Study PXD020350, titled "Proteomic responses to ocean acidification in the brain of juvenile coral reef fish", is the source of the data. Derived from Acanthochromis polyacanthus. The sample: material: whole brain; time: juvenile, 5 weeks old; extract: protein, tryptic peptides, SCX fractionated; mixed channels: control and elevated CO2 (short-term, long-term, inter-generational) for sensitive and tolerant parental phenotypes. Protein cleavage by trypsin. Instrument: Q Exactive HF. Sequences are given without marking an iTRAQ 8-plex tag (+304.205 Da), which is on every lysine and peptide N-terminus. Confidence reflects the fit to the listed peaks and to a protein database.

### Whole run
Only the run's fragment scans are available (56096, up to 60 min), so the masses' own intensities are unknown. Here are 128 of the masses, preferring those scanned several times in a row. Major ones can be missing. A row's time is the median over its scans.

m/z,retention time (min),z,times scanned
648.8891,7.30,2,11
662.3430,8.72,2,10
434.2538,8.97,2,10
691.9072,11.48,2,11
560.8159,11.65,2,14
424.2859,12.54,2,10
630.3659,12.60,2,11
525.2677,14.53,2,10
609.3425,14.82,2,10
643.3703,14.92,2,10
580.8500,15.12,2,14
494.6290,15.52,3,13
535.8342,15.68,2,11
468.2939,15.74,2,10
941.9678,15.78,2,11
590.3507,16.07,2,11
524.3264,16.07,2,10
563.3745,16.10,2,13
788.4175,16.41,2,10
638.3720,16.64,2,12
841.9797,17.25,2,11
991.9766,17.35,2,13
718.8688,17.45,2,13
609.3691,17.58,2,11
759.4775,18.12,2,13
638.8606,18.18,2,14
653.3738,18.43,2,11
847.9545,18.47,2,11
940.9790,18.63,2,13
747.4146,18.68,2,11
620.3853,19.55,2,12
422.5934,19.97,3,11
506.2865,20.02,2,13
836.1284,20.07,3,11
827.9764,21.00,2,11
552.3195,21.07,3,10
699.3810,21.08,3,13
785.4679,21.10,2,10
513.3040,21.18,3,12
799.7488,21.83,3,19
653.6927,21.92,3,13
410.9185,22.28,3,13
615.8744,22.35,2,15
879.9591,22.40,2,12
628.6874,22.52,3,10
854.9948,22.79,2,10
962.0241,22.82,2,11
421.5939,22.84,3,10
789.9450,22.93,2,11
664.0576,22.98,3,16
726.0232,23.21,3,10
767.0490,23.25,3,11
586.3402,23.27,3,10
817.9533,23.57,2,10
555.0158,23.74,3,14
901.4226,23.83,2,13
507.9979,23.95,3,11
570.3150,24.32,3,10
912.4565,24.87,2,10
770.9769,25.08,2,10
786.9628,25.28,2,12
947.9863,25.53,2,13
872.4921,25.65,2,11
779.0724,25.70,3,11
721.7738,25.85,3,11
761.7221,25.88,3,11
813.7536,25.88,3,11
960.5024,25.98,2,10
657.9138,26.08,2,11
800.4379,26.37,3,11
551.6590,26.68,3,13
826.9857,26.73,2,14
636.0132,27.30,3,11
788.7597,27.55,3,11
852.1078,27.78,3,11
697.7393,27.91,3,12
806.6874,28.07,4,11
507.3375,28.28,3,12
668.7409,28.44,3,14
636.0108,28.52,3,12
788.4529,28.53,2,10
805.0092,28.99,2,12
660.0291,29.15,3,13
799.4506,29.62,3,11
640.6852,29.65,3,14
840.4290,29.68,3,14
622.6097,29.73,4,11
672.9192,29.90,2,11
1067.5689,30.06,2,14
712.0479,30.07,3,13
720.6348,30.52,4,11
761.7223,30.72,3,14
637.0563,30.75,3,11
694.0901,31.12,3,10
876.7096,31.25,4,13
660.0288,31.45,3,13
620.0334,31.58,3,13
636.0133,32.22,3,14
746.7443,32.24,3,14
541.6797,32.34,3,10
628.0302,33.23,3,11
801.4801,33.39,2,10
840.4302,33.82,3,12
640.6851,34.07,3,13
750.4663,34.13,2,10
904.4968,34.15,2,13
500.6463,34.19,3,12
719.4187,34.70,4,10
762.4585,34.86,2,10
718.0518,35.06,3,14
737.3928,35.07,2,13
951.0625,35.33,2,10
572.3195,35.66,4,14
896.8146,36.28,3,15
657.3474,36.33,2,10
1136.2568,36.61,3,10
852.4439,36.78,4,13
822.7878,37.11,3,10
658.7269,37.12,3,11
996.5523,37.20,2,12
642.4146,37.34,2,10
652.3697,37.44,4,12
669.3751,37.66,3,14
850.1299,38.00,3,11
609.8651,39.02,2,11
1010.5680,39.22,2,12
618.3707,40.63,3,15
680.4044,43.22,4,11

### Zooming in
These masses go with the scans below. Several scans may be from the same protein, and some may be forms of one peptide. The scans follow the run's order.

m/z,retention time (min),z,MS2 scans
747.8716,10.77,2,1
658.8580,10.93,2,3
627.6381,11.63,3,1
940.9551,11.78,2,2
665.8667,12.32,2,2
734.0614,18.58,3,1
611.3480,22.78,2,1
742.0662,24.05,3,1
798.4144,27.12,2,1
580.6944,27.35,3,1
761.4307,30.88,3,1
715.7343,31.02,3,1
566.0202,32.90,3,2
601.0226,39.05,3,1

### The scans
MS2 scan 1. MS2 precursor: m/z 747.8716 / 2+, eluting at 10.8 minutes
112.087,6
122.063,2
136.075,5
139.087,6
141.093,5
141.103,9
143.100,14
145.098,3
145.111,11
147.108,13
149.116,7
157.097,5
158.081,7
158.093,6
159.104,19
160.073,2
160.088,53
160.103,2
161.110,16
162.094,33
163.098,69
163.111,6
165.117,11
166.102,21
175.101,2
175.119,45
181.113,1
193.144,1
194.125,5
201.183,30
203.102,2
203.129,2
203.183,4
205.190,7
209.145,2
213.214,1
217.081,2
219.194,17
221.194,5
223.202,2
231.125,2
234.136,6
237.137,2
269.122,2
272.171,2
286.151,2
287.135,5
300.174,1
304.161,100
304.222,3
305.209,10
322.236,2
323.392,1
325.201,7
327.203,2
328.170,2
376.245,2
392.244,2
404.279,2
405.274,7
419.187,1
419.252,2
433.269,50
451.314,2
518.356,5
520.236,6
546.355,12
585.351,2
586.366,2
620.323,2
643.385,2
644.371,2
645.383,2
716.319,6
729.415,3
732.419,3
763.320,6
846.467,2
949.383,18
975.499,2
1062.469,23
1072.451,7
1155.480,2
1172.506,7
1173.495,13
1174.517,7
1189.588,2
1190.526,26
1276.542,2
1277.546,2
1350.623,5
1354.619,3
Peptide call: QIGENETDER (secure, 99%)
Interpreted peaks:
175.119 y1 +R
304.161 y2 +E
419.187 y3 +D
520.236 y4 +T
763.320 y6 +NE
949.383 y8 +GE
1062.469 y9 +I
433.269 b1 +Q
546.355 b2 +I
732.419 b4 +GE
846.467 b5 +N
975.499 b6 +E
158.093 y1-NH3
286.151 y2-H2O
287.135 y2-NH3
405.274 a1
518.356 a2
112.087 immonium R-NH3
305.209 cleaved tag

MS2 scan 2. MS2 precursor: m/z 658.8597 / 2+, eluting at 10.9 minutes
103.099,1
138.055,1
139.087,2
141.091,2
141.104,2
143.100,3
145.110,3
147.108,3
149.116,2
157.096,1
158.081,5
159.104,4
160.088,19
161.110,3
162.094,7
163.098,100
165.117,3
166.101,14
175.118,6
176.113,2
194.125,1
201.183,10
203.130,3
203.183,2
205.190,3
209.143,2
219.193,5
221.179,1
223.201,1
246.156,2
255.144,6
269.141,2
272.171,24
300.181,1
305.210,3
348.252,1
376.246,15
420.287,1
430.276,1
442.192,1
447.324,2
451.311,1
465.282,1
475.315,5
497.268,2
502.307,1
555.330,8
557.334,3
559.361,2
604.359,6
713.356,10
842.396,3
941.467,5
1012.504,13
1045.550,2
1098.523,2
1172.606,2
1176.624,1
Peptide call: AVEPASGEPR (secure, 99%)
Interpreted peaks:
175.118 y1 +R
272.171 y2 +P
713.356 y7
842.396 y8 +E
941.467 y9 +V
376.246 b1 +A
475.315 b2 +V
604.359 b3 +E
1045.550 b8
255.144 y2-NH3
348.252 a1
447.324 a2
442.192 PASGE internal
305.210 cleaved tag

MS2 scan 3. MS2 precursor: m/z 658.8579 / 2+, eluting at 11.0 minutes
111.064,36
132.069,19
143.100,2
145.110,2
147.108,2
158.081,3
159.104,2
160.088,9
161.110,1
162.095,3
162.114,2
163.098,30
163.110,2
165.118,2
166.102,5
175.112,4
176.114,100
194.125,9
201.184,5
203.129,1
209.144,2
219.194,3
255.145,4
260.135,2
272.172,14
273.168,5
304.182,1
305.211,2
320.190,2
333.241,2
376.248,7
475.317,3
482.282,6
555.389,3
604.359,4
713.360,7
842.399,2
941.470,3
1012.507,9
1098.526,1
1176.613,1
The same precursor as scan 2 and at about the same time. Recurring here: scan 2's b1, b2, b3, y2, y7, y8 and y9.
Peptide call: AVEPASGEPR (probable, 90%)
Interpreted peaks:
272.172 y2 +PR
713.360 y7
842.399 y8 +E
941.470 y9 +V
376.248 b1 +A
475.317 b2 +V
604.359 b3 +E
255.145 y2-NH3
305.211 cleaved tag

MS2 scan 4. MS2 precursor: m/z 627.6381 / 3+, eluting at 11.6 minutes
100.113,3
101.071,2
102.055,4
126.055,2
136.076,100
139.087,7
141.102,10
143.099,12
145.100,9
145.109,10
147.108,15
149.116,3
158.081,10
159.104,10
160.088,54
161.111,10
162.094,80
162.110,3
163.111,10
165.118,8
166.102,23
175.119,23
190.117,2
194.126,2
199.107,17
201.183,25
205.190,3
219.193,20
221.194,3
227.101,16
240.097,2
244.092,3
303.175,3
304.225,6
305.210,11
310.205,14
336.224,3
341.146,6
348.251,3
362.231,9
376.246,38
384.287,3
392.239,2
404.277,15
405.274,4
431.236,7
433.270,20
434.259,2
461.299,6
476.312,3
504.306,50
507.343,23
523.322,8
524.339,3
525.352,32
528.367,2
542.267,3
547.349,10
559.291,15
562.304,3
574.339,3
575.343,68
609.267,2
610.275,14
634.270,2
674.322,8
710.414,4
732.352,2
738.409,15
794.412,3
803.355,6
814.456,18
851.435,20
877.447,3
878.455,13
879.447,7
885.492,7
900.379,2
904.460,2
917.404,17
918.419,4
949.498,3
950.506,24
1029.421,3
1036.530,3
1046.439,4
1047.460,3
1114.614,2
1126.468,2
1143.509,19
Peptide call: GAAAYPENEDQQQR (secure, 99%)
Interpreted peaks:
175.119 y1 +R
303.175 y2 +Q
431.236 y3 +Q
559.291 y4 +Q
674.322 y5 +D
803.355 y6 +E
917.404 y7 +N
1046.439 y8 +E
1143.509 y9 +P
362.231 b1 +G
433.270 b2 +A
504.306 b3 +A
575.343 b4 +A
738.409 b5 +Y
542.267 y4-NH3
900.379 y7-NH3
1029.421 y8-NH3
1126.468 y9-NH3
405.274 a2
476.312 a3
547.349 a4
710.414 a5
341.146 PEN internal
101.071 immonium Q
102.055 immonium E
136.076 immonium Y
305.210 cleaved tag

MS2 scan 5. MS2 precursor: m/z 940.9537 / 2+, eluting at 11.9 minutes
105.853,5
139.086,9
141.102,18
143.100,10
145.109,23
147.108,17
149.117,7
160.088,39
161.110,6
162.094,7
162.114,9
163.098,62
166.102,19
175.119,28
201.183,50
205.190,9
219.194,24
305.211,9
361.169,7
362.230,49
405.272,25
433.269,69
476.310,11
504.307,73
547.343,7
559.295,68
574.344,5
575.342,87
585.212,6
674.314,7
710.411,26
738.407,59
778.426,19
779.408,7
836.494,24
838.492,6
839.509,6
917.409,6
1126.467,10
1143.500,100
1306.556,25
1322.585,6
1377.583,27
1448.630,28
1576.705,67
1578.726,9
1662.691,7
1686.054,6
The same neutral mass as scan 4, at another charge and at about the same time. Recurring here: scan 4's b3, b4, b5, y1, y4, y5, y7 and y9.
Peptide call: GAAAYPENEDQQQR (secure, 99%)
Interpreted peaks:
175.119 y1 +R
559.295 y4 +QQQ
674.314 y5 +D
917.409 y7 +NE
1143.500 y9 +PE
1306.556 y10 +Y
1377.583 y11 +A
1448.630 y12 +A
362.230 b1 +G
433.269 b2 +A
504.307 b3 +A
575.342 b4 +A
738.407 b5 +Y
1578.726 b12
1126.467 y9-NH3
405.272 a2
476.310 a3
710.411 a5
585.212 PENED internal
305.211 cleaved tag

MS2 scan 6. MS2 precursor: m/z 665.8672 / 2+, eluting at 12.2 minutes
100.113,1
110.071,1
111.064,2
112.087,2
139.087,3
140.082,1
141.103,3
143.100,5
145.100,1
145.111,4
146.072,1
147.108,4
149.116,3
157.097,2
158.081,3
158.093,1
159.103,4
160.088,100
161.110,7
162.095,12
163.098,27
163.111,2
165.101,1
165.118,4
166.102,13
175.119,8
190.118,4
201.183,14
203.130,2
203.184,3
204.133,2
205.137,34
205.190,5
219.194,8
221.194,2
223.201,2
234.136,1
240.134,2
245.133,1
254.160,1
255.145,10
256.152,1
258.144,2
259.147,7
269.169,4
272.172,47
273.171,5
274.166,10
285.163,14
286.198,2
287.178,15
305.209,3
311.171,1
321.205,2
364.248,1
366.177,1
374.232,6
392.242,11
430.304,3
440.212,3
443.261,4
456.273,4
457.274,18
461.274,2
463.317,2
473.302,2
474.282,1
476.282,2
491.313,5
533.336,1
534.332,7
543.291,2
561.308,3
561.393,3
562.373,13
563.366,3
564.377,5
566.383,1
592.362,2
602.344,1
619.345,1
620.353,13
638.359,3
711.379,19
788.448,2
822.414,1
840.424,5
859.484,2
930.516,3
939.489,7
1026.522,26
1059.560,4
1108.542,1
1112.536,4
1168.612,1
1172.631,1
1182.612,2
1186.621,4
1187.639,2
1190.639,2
Peptide call: SVEPAAAEPR (secure, 99%)
Interpreted peaks:
175.119 y1 +R
272.172 y2 +P
543.291 y5 +AAE
711.379 y7 +PA
840.424 y8 +E
939.489 y9 +V
392.242 b1 +S
491.313 b2 +V
620.353 b3 +E
788.448 b5 +PA
859.484 b6 +A
930.516 b7 +A
1059.560 b8 +E
158.093 y1-NH3
254.160 y2-H2O
255.145 y2-NH3
822.414 y8-H2O
473.302 b2-H2O
602.344 b3-H2O
364.248 a1
463.317 a2
592.362 a3
240.134 PAA internal
311.171 PAAA internal
440.212 PAAAE internal
112.087 immonium R-NH3

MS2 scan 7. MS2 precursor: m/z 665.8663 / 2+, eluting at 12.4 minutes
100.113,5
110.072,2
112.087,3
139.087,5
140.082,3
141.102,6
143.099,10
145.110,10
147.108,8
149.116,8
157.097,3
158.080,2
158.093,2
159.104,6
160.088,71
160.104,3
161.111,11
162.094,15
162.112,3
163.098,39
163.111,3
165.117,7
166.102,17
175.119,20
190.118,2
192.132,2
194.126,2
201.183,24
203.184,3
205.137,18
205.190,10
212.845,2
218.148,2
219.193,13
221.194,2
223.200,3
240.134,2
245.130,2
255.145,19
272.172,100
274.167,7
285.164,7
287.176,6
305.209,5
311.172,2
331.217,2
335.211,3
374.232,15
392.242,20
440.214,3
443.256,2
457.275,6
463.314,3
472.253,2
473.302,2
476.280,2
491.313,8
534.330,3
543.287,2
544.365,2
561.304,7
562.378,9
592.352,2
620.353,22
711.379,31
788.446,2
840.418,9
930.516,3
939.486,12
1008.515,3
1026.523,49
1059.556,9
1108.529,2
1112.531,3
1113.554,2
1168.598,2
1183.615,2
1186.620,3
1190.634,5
The same precursor as scan 6 and at about the same time. Shared peaks include scan 6's b7, b8, y1, y2, y5, y7, y8 and y9.
Peptide call: SVEPAAAEPR (secure, 99%)
Interpreted peaks:
175.119 y1 +R
272.172 y2 +P
472.253 y4 +AE
543.287 y5 +A
711.379 y7 +PA
840.418 y8 +E
939.486 y9 +V
392.242 b1 +S
491.313 b2 +V
620.353 b3 +E
788.446 b5 +PA
930.516 b7 +AA
1059.556 b8 +E
158.093 y1-NH3
255.145 y2-NH3
473.302 b2-H2O
463.314 a2
592.352 a3
240.134 PAA internal
311.172 PAAA internal
440.214 PAAAE internal
112.087 immonium R-NH3
305.209 cleaved tag

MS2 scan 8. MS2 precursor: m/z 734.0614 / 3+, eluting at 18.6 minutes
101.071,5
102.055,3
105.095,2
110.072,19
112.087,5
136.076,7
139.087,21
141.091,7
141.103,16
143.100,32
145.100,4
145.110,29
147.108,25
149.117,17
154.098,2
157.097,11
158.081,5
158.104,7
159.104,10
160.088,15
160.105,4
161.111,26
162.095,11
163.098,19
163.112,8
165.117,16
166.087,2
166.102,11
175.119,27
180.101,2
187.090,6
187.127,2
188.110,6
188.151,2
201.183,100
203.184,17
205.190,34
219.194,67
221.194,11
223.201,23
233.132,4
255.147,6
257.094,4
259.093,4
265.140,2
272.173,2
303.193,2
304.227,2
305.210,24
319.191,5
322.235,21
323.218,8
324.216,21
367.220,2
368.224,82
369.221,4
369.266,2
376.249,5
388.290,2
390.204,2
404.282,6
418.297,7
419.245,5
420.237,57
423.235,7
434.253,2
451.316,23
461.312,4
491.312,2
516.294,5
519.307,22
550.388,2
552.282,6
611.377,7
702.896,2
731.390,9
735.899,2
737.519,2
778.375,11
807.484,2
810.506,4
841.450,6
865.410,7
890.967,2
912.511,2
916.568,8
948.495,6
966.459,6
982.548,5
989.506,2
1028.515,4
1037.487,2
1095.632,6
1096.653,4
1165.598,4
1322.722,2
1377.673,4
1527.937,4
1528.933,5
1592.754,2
Peptide call: DVPDKATSPEEFTR (probable, 90%)
Interpreted peaks:
175.119 y1 +R
423.235 y3 +FT
552.282 y4 +E
778.375 y6 +PE
865.410 y7 +S
966.459 y8 +T
1037.487 y9 +A
841.450 y12++ +PDK
890.967 y13++ +V
420.237 b1 +D
519.307 b2 +V
731.390 b4 +PD
702.896 b8-H2O++
491.312 a2
102.055 immonium E
112.087 immonium R-NH3

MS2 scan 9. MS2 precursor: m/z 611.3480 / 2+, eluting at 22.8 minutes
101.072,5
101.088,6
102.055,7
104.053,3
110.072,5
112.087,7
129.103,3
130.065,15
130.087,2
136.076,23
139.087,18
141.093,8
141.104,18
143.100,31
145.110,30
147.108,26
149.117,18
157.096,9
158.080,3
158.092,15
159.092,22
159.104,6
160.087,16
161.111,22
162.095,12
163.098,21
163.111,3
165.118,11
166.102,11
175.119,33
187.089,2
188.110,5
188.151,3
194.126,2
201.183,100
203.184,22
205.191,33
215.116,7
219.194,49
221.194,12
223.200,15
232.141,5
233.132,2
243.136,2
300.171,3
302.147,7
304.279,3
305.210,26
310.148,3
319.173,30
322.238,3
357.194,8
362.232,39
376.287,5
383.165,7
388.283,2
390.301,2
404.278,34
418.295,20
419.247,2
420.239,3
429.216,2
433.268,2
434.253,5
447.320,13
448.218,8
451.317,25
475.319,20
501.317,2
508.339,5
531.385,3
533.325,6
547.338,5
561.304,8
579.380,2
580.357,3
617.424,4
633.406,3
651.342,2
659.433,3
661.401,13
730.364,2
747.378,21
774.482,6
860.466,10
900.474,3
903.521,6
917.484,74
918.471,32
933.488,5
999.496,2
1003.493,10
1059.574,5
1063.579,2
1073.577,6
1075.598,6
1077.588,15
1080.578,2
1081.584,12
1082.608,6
Peptide call: GIWLESGR (secure, 99%)
Interpreted peaks:
175.119 y1 +R
232.141 y2 +G
319.173 y3 +S
448.218 y4 +E
561.304 y5 +L
747.378 y6 +W
860.466 y7 +I
362.232 b1 +G
475.319 b2 +I
661.401 b3 +W
774.482 b4 +L
903.521 b5 +E
158.092 y1-NH3
215.116 y2-NH3
302.147 y3-NH3
730.364 y6-NH3
447.320 a2
633.406 a3
429.216 WLE internal
102.055 immonium E
112.087 immonium R-NH3
159.092 immonium W

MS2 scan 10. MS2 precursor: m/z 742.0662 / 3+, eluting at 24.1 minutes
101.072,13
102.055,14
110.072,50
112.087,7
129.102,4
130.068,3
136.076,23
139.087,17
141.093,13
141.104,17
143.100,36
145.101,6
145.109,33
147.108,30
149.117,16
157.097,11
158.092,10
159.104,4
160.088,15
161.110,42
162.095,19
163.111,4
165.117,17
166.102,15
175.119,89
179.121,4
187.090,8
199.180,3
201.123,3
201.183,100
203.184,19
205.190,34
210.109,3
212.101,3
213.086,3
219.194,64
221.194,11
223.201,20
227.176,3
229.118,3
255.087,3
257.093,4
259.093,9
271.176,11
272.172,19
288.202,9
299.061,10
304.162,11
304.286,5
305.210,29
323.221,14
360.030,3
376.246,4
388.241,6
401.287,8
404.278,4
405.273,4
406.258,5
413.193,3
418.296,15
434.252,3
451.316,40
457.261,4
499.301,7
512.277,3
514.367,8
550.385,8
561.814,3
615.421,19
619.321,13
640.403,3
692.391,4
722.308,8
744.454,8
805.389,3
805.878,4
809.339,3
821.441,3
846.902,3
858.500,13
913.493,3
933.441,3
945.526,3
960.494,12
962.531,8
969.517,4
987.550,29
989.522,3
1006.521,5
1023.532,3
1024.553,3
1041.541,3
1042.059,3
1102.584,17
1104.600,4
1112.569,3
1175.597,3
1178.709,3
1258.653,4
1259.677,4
Peptide call: TFREQGVDENETLLLR (secure, 99%)
Interpreted peaks:
175.119 y1 +R
288.202 y2 +L
401.287 y3 +L
514.367 y4 +L
615.421 y5 +T
744.454 y6 +E
858.500 y7 +N
987.550 y8 +E
1102.584 y9 +D
1258.653 y11 +GV
406.258 b1 +T
1023.532 b6
512.277 b6++
561.814 b7++ +V
619.321 b8++ +D
805.389 b11++ +ENE
158.092 y1-NH3
271.176 y2-NH3
692.391 b3-NH3
821.441 b4-NH3
1006.521 b6-NH3
1104.600 b7-H2O
846.902 b12-H2O++
960.494 b14-NH3++
457.261 ETLL internal
101.072 immonium Q
102.055 immonium E
112.087 immonium R-NH3
305.210 cleaved tag

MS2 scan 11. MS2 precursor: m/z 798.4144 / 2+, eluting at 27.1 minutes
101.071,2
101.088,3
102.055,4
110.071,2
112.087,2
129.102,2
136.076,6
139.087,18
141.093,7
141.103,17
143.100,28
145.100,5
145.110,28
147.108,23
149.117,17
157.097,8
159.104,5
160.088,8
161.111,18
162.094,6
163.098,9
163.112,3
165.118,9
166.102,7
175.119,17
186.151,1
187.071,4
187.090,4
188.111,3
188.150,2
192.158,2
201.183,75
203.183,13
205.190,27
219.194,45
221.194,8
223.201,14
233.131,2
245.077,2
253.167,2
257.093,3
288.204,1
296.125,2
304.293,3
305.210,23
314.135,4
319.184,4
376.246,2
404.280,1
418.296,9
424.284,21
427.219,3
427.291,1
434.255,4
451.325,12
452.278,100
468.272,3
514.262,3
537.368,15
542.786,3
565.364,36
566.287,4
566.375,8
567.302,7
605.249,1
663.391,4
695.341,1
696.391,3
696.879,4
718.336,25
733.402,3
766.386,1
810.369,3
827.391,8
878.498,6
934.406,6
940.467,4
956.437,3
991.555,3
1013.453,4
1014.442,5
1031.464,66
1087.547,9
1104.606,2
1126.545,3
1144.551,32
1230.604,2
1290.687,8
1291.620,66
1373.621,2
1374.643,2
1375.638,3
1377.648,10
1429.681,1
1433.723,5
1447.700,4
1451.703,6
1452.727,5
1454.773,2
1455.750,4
Peptide call: FLPSELREDEG (secure, 99%)
Interpreted peaks:
605.249 y5
718.336 y6 +L
934.406 y8 +SE
1031.464 y9 +P
1144.551 y10 +L
452.278 b1 +F
565.364 b2 +L
878.498 b5 +PSE
696.391 b9++
187.071 y2-H2O
1013.453 y9-H2O
1014.442 y9-NH3
1126.545 y10-H2O
424.284 a1
537.368 a2
296.125 PSE-H2O internal
314.135 PSE internal
427.219 LPSE internal
514.262 LRED internal
102.055 immonium E
112.087 immonium R-NH3
305.210 cleaved tag

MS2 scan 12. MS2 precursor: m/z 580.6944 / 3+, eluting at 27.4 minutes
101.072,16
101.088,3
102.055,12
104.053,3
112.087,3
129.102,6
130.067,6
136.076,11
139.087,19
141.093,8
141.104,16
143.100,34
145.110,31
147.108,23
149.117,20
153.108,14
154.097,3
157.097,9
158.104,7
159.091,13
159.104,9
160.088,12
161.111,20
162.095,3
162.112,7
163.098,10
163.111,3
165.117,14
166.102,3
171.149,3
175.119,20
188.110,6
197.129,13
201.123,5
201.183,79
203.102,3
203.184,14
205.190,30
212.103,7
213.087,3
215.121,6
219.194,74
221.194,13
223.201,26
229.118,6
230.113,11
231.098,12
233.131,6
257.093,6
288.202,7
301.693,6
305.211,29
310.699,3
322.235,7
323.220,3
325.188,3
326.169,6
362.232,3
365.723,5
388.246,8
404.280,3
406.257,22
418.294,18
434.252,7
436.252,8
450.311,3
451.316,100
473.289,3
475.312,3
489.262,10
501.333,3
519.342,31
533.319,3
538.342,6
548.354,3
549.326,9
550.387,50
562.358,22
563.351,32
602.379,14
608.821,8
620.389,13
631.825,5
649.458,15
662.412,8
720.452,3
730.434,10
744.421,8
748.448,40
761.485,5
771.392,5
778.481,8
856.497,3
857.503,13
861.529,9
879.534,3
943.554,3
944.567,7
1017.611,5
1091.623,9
Peptide call: TITQLTEVVK (secure, 99%)
Interpreted peaks:
451.316 y1 +K
550.387 y2 +V
649.458 y3 +V
879.534 y5 +TE
406.257 b1 +T
519.342 b2 +I
620.389 b3 +T
748.448 b4 +Q
861.529 b5 +L
1091.623 b7 +TE
501.333 b2-H2O
602.379 b3-H2O
730.434 b4-H2O
944.567 b6-H2O
720.452 a4
101.072 immonium Q
102.055 immonium E
305.211 cleaved tag

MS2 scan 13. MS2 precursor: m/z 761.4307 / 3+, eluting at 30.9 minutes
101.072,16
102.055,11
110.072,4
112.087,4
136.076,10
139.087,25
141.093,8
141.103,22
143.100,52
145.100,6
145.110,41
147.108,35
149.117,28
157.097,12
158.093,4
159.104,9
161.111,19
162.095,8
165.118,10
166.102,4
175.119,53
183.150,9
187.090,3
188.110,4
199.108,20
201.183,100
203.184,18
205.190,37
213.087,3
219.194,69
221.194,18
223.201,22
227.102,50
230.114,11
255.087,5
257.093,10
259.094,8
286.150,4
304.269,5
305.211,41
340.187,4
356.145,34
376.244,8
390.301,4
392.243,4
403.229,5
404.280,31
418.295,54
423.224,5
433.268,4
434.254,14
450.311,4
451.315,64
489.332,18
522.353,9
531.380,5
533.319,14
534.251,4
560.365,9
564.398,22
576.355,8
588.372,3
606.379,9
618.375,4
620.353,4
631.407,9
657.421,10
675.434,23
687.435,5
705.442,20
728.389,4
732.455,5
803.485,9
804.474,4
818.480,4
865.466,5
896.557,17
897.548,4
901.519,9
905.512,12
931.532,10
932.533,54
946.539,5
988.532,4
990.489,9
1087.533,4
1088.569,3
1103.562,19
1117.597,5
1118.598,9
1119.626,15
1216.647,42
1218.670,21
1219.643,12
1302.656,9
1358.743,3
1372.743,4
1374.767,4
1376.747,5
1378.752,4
Peptide call: LAAATAEPEEVGFQIK (secure, 99%)
Interpreted peaks:
451.315 y1 +K
564.398 y2 +I
896.557 y5 +GFQ
418.295 b1 +L
489.332 b2 +A
560.365 b3 +A
631.407 b4 +A
732.455 b5 +T
803.485 b6 +A
932.533 b7 +E
675.434 y3-NH3
390.301 a1
101.072 immonium Q
102.055 immonium E
305.211 cleaved tag

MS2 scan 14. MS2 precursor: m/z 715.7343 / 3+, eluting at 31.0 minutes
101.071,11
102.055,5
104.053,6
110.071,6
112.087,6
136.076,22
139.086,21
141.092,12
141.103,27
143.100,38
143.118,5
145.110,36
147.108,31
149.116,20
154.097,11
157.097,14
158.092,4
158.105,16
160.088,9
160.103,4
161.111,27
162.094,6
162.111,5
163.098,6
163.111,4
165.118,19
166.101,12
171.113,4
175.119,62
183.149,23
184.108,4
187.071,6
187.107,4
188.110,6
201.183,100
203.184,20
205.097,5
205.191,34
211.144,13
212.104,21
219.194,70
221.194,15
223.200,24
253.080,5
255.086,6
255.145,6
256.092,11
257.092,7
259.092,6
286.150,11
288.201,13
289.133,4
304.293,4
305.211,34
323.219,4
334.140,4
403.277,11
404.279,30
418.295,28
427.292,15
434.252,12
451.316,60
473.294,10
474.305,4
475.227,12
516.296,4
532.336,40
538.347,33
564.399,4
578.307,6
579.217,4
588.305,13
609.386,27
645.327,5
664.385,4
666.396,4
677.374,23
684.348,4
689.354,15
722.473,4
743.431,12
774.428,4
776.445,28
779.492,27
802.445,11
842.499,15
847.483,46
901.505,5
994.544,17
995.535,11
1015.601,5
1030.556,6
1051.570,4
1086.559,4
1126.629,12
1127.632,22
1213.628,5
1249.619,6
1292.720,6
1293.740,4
Peptide call: TGDVVAFGESVGLASK (secure, 99%)
Interpreted peaks:
451.316 y1 +K
538.347 y2 +S
609.386 y3 +A
722.473 y4 +L
779.492 y5 +G
578.307 b3 +TGD
677.374 b4 +V
776.445 b5 +V
847.483 b6 +A
994.544 b7 +F
1051.570 b8 +G
102.055 immonium E
305.211 cleaved tag

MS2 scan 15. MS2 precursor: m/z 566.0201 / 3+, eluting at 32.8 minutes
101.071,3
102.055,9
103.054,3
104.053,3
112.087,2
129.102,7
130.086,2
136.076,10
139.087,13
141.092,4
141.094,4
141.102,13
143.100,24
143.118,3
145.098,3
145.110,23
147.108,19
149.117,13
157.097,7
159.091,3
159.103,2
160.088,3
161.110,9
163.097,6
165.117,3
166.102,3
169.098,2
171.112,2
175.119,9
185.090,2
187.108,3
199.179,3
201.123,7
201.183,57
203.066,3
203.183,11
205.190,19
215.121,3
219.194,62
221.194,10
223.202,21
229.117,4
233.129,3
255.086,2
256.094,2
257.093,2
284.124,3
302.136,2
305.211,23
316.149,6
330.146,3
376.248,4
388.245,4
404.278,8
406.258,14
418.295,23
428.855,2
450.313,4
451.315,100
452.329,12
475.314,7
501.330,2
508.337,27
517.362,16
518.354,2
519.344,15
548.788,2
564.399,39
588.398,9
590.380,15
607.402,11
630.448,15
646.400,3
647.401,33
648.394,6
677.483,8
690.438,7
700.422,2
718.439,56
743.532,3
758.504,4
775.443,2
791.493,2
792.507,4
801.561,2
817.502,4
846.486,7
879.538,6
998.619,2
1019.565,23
Peptide call: TLAGAVSDLLK (secure, 99%)
Interpreted peaks:
451.315 y1 +K
564.399 y2 +L
677.483 y3 +L
792.507 y4 +D
879.538 y5 +S
406.258 b1 +T
519.344 b2 +L
590.380 b3 +A
647.401 b4 +G
718.439 b5 +A
817.502 b6 +V
1019.565 b8 +SD
388.245 y4-NH3++
501.330 b2-H2O
700.422 b5-H2O
690.438 a5
284.124 VSD-H2O internal
302.136 VSD internal
316.149 SDL internal
305.211 cleaved tag

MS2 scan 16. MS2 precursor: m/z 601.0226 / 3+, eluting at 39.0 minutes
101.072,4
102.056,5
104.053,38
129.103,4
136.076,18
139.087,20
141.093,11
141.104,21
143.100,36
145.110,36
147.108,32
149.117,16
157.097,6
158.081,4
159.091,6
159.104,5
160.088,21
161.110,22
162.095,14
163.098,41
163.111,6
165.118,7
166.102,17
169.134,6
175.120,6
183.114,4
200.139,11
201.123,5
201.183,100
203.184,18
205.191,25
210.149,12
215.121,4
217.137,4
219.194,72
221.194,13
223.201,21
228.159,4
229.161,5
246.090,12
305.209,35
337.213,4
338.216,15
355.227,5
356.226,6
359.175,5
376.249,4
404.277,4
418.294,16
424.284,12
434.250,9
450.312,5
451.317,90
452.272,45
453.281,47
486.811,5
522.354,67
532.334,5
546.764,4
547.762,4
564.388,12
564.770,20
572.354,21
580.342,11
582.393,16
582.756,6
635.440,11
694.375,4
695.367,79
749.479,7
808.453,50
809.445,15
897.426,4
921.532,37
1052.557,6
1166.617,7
Peptide call: FQDILMNLAK (secure, 99%)
Interpreted peaks:
451.317 y1 +K
522.354 y2 +A
635.440 y3 +L
749.479 y4 +N
580.342 b2 +FQ
695.367 b3 +D
808.453 b4 +I
921.532 b5 +L
1166.617 b7 +MN
424.284 a1
359.175 LMN internal
101.072 immonium Q
104.053 immonium M

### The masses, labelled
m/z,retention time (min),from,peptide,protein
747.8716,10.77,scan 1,QIGENETDER,Talin 2a (A0A3Q1FCU0)
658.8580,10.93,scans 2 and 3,AVEPASGEPR,Talin 2a (A0A3Q1FCU0)
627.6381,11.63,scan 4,GAAAYPENEDQQQR,Talin 2a (A0A3Q1FCU0)
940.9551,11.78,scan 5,GAAAYPENEDQQQR,Talin 2a (A0A3Q1FCU0)
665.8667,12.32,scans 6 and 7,SVEPAAAEPR,a variant or close relative of Talin 2a (A0A3Q1FCU0)
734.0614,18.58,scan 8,DVPDKATSPEEFTR,a variant or close relative of Talin 2a (A0A3Q1FCU0)
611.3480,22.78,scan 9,GIWLESGR,Talin 2a (A0A3Q1FCU0)
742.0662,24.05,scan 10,TFREQGVDENETLLLR,Talin 2a (A0A3Q1FCU0)
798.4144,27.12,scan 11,FLPSELREDEG,a variant or close relative of Talin 2a (A0A3Q1FCU0)
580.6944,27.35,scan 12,TITQLTEVVK,a variant or close relative of Talin 2a (A0A3Q1FCU0)
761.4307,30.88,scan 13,LAAATAEPEEVGFQIK,a variant or close relative of Talin 2a (A0A3Q1FCU0)
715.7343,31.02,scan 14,TGDVVAFGESVGLASK,a variant or close relative of Talin 2a (A0A3Q1FCU0)
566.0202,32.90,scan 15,TLAGAVSDLLK,Talin 2a (A0A3Q1FCU0)
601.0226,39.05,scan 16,FQDILMNLAK,Talin 2a (A0A3Q1FCU0)

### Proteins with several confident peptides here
- Scans 1, 2, 3, 4, 5, 6, 7, 8, 9, 10, 11, 12, 13, 14, 15 and 16: 13 peptides of Talin 2a (A0A3Q1FCU0) or of its close relatives.